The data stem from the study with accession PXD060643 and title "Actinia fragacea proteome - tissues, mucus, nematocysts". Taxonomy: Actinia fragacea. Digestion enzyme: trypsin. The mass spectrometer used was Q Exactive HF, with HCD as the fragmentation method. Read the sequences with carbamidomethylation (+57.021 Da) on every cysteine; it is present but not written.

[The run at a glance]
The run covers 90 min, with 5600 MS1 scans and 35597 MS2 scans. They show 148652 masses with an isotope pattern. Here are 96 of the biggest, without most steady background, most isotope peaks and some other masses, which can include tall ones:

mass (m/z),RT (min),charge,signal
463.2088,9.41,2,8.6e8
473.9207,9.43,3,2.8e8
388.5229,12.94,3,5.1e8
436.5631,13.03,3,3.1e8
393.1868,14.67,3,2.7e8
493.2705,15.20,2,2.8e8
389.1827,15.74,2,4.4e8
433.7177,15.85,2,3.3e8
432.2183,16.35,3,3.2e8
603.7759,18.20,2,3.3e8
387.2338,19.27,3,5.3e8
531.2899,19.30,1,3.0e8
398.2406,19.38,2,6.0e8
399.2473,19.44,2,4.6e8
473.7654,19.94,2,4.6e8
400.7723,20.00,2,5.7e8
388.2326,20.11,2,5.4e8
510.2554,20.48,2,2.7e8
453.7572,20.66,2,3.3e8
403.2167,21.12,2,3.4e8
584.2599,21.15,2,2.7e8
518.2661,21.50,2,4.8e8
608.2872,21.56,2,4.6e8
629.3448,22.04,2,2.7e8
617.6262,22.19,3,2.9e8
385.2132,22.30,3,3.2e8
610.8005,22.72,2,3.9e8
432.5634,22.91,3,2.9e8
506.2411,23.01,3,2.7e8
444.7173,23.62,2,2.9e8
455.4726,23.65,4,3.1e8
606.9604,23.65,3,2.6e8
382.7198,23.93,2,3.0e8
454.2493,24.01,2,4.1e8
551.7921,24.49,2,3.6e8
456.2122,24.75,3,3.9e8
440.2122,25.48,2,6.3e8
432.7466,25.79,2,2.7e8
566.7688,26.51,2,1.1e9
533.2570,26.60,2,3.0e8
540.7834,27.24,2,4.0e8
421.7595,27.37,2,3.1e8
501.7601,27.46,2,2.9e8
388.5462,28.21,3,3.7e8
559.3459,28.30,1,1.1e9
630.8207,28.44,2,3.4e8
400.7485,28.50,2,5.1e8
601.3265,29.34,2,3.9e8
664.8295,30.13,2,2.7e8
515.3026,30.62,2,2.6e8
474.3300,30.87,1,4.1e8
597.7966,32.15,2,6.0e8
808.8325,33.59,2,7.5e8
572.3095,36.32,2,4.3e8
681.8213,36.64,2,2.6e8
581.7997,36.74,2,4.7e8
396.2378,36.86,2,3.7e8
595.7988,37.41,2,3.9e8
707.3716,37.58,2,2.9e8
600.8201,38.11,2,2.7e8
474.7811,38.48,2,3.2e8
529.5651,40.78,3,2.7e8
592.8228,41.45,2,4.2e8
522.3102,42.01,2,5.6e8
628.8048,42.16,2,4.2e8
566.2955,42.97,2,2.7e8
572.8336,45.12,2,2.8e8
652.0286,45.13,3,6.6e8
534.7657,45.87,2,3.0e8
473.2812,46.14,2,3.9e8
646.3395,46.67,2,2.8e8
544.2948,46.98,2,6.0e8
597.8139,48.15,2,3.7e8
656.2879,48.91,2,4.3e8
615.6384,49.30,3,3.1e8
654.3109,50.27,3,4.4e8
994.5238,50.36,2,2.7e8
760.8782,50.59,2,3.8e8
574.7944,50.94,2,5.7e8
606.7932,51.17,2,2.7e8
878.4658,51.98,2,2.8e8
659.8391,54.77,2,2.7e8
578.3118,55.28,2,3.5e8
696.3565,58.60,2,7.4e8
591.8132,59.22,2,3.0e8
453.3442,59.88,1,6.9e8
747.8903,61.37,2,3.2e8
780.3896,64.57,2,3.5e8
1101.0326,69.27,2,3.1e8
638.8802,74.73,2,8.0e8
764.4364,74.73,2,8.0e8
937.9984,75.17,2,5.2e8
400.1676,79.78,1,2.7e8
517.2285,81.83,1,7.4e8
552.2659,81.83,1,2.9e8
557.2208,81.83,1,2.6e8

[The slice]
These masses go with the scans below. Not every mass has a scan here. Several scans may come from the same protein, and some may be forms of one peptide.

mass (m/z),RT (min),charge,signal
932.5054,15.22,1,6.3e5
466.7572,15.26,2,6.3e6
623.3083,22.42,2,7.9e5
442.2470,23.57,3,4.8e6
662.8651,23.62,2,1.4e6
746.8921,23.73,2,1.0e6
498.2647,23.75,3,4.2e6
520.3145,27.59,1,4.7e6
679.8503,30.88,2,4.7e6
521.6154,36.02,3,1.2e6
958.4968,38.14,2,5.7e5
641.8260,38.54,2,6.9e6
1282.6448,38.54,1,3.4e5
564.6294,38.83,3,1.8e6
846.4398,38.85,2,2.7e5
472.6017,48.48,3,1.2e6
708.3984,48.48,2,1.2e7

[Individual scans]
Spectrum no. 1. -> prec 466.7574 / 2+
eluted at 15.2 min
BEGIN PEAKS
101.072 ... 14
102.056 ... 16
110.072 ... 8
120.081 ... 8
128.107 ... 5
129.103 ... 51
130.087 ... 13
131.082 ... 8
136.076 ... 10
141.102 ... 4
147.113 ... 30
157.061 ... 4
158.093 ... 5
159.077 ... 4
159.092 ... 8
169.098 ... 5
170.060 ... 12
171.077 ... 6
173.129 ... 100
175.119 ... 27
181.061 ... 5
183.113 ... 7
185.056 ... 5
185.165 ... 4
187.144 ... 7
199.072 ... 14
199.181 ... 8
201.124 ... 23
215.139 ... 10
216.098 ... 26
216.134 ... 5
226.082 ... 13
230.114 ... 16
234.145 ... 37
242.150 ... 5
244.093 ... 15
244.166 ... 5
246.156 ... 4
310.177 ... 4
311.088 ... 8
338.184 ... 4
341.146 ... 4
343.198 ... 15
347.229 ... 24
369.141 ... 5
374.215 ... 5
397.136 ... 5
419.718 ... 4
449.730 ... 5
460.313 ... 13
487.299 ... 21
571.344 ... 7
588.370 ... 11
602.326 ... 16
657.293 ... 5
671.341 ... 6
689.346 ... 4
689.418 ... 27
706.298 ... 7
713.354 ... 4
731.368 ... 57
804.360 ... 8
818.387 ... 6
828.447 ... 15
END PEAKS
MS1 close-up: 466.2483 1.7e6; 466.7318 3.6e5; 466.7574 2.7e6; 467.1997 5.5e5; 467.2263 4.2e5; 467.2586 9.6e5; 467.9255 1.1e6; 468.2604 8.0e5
Labelled peaks:
imm Q 101.072
imm E 102.056
y1-H2O 129.103
y1-NH3 130.087
y1 147.113
a2 216.098
y2-H2O 216.134
b2-H2O 226.082
y2 234.145
b2 244.093
internal TQI 343.198
y3 347.229
y4 460.313
y5-NH3 571.344
y5 588.370
y6 689.418
Assignment: NETQIISK [0.99]
From: Major antigen-like (LOC116302482, A0A6P8ILJ0, Actinia tenebrosa)

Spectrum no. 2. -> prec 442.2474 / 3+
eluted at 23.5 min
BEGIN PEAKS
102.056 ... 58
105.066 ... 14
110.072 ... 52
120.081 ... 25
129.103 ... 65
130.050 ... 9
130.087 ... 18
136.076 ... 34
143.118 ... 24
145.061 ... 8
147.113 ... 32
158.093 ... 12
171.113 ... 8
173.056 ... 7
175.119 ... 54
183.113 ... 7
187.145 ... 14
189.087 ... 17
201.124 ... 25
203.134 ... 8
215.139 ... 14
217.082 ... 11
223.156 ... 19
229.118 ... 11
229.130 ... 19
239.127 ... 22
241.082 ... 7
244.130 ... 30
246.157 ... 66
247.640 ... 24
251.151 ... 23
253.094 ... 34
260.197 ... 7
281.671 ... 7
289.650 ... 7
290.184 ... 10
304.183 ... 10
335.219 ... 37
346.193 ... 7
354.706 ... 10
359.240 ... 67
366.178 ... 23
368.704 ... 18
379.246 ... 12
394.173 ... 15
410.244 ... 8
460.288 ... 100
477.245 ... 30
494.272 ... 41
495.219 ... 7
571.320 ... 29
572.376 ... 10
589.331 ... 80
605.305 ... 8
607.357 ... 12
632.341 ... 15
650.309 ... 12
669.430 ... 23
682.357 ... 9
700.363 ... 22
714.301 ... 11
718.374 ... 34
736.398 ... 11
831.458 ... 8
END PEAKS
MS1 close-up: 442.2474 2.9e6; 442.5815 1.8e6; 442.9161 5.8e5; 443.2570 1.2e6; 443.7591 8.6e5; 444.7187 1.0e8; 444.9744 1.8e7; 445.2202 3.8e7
Labelled peaks:
imm E 102.056
imm H 110.072
y1-NH3 158.093
y1 175.119
internal TL-CO 187.145
internal DL-CO 201.124
internal TL 215.139
internal LH-CO 223.156
internal DL 229.118
y2-NH3 229.130
b4-NH3^2 239.127
y2 246.157
b4^2 247.640
internal LH 251.151
internal HD 253.094
b5^2 304.183
y3 359.240
internal LHD 366.178
b6^2 368.704
b3 379.246
y4 460.288
b4-NH3 477.245
b4 494.272
internal HDLE 495.219
y5-H2O 571.320
y5 589.331
b5 607.357
y6-H2O 700.363
y6 718.374
b6 736.398
y7 831.458
Assignment: KLHDLEETLAR [0.99]
From: Major antigen-like (LOC116302482, A0A6P8ILJ0, Actinia tenebrosa)

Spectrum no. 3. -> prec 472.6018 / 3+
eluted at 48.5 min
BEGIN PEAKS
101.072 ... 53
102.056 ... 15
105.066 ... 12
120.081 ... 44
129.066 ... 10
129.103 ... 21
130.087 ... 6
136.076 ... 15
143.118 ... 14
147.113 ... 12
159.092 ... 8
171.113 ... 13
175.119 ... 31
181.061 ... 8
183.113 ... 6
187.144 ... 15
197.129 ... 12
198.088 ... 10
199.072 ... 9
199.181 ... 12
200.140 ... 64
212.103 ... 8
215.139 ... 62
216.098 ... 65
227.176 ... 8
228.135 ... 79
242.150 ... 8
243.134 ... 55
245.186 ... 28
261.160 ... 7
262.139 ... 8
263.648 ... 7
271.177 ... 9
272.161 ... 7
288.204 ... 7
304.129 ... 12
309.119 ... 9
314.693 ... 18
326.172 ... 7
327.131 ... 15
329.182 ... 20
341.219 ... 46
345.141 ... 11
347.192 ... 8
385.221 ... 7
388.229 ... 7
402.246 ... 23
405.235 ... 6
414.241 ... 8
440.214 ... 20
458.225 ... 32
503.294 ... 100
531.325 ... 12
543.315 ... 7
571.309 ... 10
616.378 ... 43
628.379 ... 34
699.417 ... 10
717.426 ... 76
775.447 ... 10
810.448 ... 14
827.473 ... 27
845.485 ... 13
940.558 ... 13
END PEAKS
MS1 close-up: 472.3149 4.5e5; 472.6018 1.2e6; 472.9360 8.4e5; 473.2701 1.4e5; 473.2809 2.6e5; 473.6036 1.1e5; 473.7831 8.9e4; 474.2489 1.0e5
Labelled peaks:
imm Q 101.072
imm E 102.056
y1 175.119
a2 215.139
b2 243.134
y2-NH3 271.177
y2 288.204
internal ESQ-H2O 327.131
internal SQI 329.182
internal ESQ 345.141
y3-NH3 385.221
y3 402.246
y7-H2O^2 414.241
b4-H2O 440.214
b4 458.225
y4 503.294
a5 543.315
b5 571.309
y5 616.378
y6-H2O 699.417
y6 717.426
y7-H2O 827.473
y7 845.485
y8-H2O 940.558
Assignment: LESQIQTLTNLR [0.99]
From: Major antigen-like (LOC116302482, A0A6P8ILJ0, Actinia tenebrosa)

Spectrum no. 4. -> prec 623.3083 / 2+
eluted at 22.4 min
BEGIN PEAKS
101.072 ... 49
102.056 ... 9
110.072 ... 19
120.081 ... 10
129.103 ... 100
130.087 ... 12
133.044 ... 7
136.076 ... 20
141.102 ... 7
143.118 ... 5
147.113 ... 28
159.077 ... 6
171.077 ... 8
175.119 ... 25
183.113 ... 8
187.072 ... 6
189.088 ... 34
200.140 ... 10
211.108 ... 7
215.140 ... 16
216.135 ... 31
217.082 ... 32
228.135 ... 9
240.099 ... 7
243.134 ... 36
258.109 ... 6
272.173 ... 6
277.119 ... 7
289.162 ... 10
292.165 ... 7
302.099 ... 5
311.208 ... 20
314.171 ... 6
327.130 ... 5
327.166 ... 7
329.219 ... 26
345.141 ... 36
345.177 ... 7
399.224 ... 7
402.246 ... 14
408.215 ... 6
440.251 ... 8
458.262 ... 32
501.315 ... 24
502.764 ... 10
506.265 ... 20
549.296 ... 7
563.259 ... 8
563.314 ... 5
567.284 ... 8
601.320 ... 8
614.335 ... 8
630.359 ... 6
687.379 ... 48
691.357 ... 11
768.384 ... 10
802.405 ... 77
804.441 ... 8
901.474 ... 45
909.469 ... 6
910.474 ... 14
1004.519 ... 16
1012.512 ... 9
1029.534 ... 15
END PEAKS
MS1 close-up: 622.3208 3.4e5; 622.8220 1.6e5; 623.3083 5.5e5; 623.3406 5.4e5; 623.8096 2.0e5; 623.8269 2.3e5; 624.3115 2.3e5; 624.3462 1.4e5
Labelled peaks:
imm Q 101.072
imm E 102.056
y1 175.119
a2 189.088
b2 217.082
y2 289.162
internal DGE 302.099
b3-H2O 327.130
b3 345.141
internal GEVI 399.224
y3 402.246
y4 501.315
y9-H2O^2 506.265
y5 630.359
y6 687.379
y7 802.405
y8 901.474
y9-NH3 1012.512
y9 1029.534
Assignment: SEQVDGEVINR [0.99]
From: Major antigen-like (LOC116302482, A0A6P8ILJ0, Actinia tenebrosa)

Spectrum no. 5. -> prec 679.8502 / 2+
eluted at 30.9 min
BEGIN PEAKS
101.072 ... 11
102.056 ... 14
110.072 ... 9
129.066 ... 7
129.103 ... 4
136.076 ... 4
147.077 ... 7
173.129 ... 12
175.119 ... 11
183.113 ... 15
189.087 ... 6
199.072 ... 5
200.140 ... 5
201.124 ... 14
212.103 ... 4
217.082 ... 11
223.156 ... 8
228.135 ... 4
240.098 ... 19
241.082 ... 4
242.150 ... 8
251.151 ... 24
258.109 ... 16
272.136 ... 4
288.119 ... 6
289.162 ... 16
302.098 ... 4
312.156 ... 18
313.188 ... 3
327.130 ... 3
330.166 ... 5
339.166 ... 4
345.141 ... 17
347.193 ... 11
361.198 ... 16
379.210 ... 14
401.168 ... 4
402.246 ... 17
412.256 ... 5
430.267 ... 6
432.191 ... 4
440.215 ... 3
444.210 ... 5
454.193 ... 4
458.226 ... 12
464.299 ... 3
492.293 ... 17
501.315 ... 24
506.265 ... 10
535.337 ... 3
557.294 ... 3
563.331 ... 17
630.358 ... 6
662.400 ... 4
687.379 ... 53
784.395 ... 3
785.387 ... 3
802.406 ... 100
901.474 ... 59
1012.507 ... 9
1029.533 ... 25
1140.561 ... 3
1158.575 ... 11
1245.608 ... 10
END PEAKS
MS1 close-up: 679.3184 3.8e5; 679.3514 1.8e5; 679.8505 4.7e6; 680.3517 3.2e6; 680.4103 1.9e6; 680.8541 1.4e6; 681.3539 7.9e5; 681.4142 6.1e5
Against scan 4, the neutral mass is about 113.08 Da heavier. The peaks in common include scan 4's y2, y3, y4, y5, y6, y7, y8 and y9. Shifted by that mass: scan 4's b2 to 330.166 (b3 here), b3 to 458.226 (b4 here).
Labelled peaks:
imm Q 101.072
imm E 102.056
a2 173.129
y1 175.119
b2-H2O 183.113
internal SE-CO 189.087
internal SE-H2O 199.072
internal QV-CO 200.140
b2 201.124
internal SE 217.082
internal QV 228.135
internal EQ-H2O 240.098
internal EQ 258.109
y2-NH3 272.136
y2 289.162
internal DGE 302.098
b3-H2O 312.156
internal SEQ-H2O 327.130
b3 330.166
internal SEQ 345.141
internal VDGE 401.168
y3 402.246
b4-H2O 440.215
internal SEQV 444.210
b4 458.226
y4 501.315
y9-H2O^2 506.265
b5 557.294
y5 630.358
y6 687.379
y7-H2O 784.395
y7-NH3 785.387
y7 802.406
y8 901.474
y9-NH3 1012.507
y9 1029.533
y10-H2O 1140.561
y10 1158.575
y11 1245.608
Assignment: LSEQVDGEVINR [0.99]
From: Major antigen-like (LOC116302482, A0A6P8ILJ0, Actinia tenebrosa)

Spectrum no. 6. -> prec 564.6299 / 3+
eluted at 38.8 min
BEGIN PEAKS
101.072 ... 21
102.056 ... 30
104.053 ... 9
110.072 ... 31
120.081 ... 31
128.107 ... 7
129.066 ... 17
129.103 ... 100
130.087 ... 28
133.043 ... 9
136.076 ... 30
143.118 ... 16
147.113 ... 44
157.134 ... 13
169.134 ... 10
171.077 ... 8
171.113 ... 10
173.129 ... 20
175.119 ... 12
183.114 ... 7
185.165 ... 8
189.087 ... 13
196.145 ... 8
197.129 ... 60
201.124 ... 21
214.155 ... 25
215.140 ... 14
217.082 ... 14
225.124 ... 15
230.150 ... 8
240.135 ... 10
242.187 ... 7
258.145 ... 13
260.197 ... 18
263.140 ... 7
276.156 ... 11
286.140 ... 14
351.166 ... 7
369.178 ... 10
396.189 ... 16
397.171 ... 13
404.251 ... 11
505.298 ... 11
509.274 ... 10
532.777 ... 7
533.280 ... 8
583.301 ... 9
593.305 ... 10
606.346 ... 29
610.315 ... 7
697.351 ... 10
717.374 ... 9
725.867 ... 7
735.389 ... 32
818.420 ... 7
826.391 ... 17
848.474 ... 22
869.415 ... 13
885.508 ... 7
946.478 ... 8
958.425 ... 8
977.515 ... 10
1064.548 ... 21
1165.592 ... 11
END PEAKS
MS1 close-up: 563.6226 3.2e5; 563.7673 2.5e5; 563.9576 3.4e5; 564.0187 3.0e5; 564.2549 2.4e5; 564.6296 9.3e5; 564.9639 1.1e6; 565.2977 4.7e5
Labelled peaks:
a1 101.072
imm E 102.056
y1-H2O 129.103
y1-NH3 130.087
y1 147.113
a2 214.155
b2-NH3 225.124
y2-H2O 258.145
y2 276.156
internal IGD 286.140
b4-H2O 396.189
b4-NH3 397.171
y3 404.251
y4 505.298
b5-H2O 509.274
y9^2 532.777
y9^2 isotope 533.280
y10^2 583.301
y5 606.346
b6-H2O 610.315
y12^2 697.351
y6-H2O 717.374
y13^2 725.867
y6 735.389
b8-H2O 826.391
y7 848.474
y8 977.515
y9 1064.548
y10 1165.592
Assignment: QIGDLTSELETTKEK [0.99]
From: Major antigen-like (LOC116302482, A0A6P8ILJ0, Actinia tenebrosa)

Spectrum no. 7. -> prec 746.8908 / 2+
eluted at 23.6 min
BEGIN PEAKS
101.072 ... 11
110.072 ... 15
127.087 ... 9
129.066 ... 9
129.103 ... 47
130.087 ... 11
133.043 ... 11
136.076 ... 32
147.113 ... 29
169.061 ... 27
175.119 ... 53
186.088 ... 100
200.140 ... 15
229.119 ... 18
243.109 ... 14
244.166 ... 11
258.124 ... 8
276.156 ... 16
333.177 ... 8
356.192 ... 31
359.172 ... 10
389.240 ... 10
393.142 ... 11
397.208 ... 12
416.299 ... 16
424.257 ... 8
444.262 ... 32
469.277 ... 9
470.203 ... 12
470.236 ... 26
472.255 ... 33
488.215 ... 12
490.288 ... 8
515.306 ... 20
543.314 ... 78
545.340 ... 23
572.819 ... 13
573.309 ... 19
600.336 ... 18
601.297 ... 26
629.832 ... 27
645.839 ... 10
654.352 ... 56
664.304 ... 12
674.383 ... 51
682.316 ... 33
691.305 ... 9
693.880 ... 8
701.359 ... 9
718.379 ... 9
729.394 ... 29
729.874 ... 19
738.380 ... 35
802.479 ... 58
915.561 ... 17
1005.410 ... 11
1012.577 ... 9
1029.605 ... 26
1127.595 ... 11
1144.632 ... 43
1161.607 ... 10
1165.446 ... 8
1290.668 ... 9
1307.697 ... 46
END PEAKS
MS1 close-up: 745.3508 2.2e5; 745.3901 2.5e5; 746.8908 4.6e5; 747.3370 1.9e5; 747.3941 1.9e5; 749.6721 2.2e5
Labelled peaks:
imm Q 101.072
imm Y 136.076
b2-NH3 169.061
y1 175.119
b2 186.088
internal YDN 393.142
y3 416.299
y8^2 515.306
y4 545.340
y9^2 572.819
y10-NH3^2 645.839
y10^2 654.352
y5 674.383
b6 691.305
y11^2 718.379
precursor-NH3^2 738.380
y6 802.479
y7 915.561
y8-NH3 1012.577
y8 1029.605
y9 1144.632
y10-NH3 1290.668
y10 1307.697
Assignment: GQYDNLKEELKR [0.99]
From: Major antigen-like (LOC116302482, A0A6P8ILJ0, Actinia tenebrosa)

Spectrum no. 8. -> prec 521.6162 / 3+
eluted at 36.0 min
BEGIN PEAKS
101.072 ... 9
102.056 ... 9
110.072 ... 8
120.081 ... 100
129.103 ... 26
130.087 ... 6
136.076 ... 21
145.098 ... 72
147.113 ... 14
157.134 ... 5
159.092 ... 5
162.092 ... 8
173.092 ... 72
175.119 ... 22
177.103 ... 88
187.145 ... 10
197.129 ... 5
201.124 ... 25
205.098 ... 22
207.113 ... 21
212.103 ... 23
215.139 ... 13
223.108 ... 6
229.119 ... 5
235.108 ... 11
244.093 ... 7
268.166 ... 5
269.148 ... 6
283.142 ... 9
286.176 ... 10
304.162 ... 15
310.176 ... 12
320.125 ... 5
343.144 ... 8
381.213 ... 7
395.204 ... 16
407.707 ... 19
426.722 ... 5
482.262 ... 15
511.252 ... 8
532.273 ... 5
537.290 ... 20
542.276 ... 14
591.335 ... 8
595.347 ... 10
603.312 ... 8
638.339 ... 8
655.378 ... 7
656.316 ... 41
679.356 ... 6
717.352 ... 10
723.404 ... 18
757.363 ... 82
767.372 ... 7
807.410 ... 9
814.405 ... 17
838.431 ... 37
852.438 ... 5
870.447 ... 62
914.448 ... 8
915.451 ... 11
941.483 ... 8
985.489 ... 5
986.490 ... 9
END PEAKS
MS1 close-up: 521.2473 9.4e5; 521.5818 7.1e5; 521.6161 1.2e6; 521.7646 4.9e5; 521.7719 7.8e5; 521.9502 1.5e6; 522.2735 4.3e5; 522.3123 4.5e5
Labelled peaks:
imm Q 101.072
imm E 102.056
y1-H2O 129.103
y1-NH3 130.087
y1 147.113
y7-H2O^2 395.204
y5 591.335
b6-NH3 638.339
b6 655.378
y7 807.410
Assignment: KQIGDLTSELETTK [0.50]
From: Major antigen-like (LOC116302482, A0A6P8ILJ0, Actinia tenebrosa), if the peptide is right

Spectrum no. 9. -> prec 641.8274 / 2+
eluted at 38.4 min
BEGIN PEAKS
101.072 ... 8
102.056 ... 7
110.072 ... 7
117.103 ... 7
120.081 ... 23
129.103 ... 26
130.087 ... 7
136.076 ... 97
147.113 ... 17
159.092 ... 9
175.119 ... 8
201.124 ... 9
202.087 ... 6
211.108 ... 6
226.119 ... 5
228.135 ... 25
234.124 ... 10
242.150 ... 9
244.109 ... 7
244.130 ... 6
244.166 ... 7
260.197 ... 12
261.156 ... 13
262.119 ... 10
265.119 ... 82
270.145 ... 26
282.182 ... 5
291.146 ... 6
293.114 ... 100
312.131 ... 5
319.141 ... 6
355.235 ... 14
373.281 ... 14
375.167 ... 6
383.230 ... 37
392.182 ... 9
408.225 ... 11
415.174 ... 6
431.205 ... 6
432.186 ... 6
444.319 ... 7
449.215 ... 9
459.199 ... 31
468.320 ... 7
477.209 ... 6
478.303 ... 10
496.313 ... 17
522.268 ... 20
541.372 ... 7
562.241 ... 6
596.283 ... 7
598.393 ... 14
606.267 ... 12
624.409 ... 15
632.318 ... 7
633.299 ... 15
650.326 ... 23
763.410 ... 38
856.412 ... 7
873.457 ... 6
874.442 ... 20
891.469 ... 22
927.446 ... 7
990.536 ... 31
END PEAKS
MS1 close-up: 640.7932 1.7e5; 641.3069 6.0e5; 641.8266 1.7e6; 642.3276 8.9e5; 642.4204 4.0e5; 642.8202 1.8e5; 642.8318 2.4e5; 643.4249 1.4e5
Labelled peaks:
imm Q 101.072
imm E 102.056
imm F 120.081
y1-H2O 129.103
y1-NH3 130.087
imm Y 136.076
y1 147.113
internal VQ 228.135
internal NF-CO 234.124
internal QI 242.150
y2-NH3 244.130
y2 261.156
internal NF 262.119
a2 265.119
b2 293.114
b3 392.182
y3 408.225
y4 522.268
y5 650.326
y6 763.410
y7-NH3 874.442
y7 891.469
y8 990.536
Assignment: YEVQIQNFNK [0.99]
From: Major antigen-like (LOC116302482, A0A6P8ILJ0, Actinia tenebrosa)

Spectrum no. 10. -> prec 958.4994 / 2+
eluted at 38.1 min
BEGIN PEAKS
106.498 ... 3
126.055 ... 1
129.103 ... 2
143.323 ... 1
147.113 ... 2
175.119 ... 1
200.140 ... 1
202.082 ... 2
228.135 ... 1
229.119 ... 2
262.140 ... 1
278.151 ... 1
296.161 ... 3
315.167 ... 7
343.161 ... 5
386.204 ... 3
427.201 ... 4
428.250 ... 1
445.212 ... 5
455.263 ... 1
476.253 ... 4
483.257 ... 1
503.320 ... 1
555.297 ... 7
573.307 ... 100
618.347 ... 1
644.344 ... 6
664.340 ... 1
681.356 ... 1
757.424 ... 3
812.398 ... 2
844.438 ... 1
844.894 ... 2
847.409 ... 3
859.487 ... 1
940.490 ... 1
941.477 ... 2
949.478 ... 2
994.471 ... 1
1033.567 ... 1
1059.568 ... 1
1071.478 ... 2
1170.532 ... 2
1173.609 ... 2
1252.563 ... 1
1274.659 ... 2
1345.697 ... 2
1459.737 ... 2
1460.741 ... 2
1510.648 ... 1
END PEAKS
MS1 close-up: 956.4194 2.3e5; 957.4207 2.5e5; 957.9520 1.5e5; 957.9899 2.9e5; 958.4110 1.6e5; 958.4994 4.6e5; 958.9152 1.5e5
Labelled peaks:
y1-H2O 129.103
y1 147.113
b2 229.119
y2 262.140
a3 315.167
b3 343.161
y4 503.320
y5 618.347
y7 859.487
precursor-NH3^2 949.478
y9 1059.568
y10 1173.609
y11 1274.659
y12 1345.697
y13 1459.737
y13 isotope 1460.741
Assignment: IDNLNATNAELQDKLDK via the M+1 peak [0.98]
From: Major antigen-like (LOC116302482, A0A6P8ILJ0, Actinia tenebrosa)

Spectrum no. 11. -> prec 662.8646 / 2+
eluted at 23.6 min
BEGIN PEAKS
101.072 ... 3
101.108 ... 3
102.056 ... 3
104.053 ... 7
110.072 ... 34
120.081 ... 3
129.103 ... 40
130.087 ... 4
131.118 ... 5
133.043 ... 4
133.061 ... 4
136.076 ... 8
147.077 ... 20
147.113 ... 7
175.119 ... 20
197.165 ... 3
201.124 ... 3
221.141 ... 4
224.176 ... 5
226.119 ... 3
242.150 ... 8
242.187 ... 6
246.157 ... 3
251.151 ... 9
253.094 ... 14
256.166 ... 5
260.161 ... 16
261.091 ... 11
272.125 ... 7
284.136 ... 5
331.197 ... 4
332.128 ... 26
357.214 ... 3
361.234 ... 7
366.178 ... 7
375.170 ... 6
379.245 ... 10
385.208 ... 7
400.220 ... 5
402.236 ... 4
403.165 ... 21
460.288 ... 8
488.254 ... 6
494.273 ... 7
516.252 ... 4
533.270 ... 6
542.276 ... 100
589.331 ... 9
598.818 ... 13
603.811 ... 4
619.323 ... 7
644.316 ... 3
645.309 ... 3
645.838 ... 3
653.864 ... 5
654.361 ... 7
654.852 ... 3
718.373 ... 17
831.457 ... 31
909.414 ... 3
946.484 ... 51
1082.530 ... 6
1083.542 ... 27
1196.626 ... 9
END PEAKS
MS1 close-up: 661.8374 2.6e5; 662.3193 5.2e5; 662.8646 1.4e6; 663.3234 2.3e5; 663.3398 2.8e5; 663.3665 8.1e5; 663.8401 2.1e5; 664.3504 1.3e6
The same neutral mass as scan 2, in a different charge state and at about the same time. The peaks in common include that scan's b3, b4, y1, y2, y4, y5, y6 and y7.
Labelled peaks:
a1 101.108
imm E 102.056
imm H 110.072
y1 175.119
b2-H2O 224.176
b2 242.187
y2 246.157
internal LH 251.151
internal HD 253.094
b3-H2O 361.234
internal LHD 366.178
b3 379.245
y4 460.288
b4 494.273
y9-H2O^2 533.270
y9^2 542.276
y5 589.331
y10^2 598.818
precursor-H2O^2 653.864
precursor-H2O^2 isotope 654.361
y6 718.373
y7 831.457
y8 946.484
y9 1083.542
y10 1196.626
Assignment: KLHDLEETLAR [0.99]
From: Major antigen-like (LOC116302482, A0A6P8ILJ0, Actinia tenebrosa)

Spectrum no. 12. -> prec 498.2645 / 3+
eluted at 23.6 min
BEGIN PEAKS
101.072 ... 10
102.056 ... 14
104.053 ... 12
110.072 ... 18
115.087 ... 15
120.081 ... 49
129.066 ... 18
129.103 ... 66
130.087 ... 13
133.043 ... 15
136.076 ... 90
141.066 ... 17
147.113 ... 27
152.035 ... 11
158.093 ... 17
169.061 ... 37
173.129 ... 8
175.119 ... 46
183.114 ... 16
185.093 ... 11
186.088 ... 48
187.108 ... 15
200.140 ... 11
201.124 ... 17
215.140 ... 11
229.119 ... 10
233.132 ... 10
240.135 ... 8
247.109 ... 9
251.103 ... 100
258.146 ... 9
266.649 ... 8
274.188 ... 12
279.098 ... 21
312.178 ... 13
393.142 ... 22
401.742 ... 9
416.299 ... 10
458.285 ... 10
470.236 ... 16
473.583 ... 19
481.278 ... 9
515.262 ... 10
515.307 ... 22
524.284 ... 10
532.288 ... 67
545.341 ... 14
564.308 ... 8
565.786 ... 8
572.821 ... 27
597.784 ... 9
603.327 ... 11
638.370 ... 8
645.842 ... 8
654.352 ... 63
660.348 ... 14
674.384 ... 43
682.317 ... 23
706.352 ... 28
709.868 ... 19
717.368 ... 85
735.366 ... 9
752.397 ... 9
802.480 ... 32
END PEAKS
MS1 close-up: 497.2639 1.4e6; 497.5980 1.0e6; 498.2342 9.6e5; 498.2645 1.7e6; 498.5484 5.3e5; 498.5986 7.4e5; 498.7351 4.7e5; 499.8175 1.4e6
Same neutral mass as scan 7, at another charge and at about the same time. The peaks in common include that scan's y1, y3, y4, y5, y6, y8^2, y9^2 and y10^2.
Labelled peaks:
imm Q 101.072
imm E 102.056
imm Y 136.076
a2 158.093
b2-NH3 169.061
y1 175.119
b2 186.088
y3-NH3^2 200.140
internal YDN 393.142
y6^2 401.742
y3 416.299
y7^2 458.285
y8^2 515.307
y4 545.341
y9-NH3^2 564.308
y9^2 572.821
y10-NH3^2 645.842
y10^2 654.352
y5 674.384
y11-NH3^2 709.868
y6 802.480
Assignment: GQYDNLKEELKR [0.99]
From: Major antigen-like (LOC116302482, A0A6P8ILJ0, Actinia tenebrosa)

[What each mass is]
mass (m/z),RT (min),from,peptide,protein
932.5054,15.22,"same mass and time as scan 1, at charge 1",NETQIISK,Major antigen-like (A0A6P8ILJ0)
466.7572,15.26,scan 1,NETQIISK,Major antigen-like (A0A6P8ILJ0)
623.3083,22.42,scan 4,SEQVDGEVINR,Major antigen-like (A0A6P8ILJ0)
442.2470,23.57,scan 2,KLHDLEETLAR,Major antigen-like (A0A6P8ILJ0)
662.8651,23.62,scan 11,KLHDLEETLAR,Major antigen-like (A0A6P8ILJ0)
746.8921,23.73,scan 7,GQYDNLKEELKR,Major antigen-like (A0A6P8ILJ0)
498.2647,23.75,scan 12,GQYDNLKEELKR,Major antigen-like (A0A6P8ILJ0)
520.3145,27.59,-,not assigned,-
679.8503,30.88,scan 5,LSEQVDGEVINR,Major antigen-like (A0A6P8ILJ0)
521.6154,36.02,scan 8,KQIGDLTSELETTK (uncertain),"Major antigen-like (A0A6P8ILJ0), if the peptide is right"
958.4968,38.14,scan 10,IDNLNATNAELQDKLDK via the M+1 peak,Major antigen-like (A0A6P8ILJ0)
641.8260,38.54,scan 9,YEVQIQNFNK,Major antigen-like (A0A6P8ILJ0)
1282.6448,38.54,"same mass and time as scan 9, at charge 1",YEVQIQNFNK,Major antigen-like (A0A6P8ILJ0)
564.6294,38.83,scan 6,QIGDLTSELETTKEK,Major antigen-like (A0A6P8ILJ0)
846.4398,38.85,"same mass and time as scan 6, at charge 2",QIGDLTSELETTKEK,Major antigen-like (A0A6P8ILJ0)
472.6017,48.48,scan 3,LESQIQTLTNLR,Major antigen-like (A0A6P8ILJ0)
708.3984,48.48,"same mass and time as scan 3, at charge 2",LESQIQTLTNLR,Major antigen-like (A0A6P8ILJ0)

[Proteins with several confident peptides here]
- Scans 1, 2, 3, 4, 5, 6, 7, 9, 10, 11 and 12: 9 peptides of Major antigen-like (LOC116302482, A0A6P8ILJ0, Actinia tenebrosa). These scans cover residues 249-266, 273-284, 317-333, 365-375, 421-447 and 521-532 of its 3603 residues. Scan 8 may belong here too.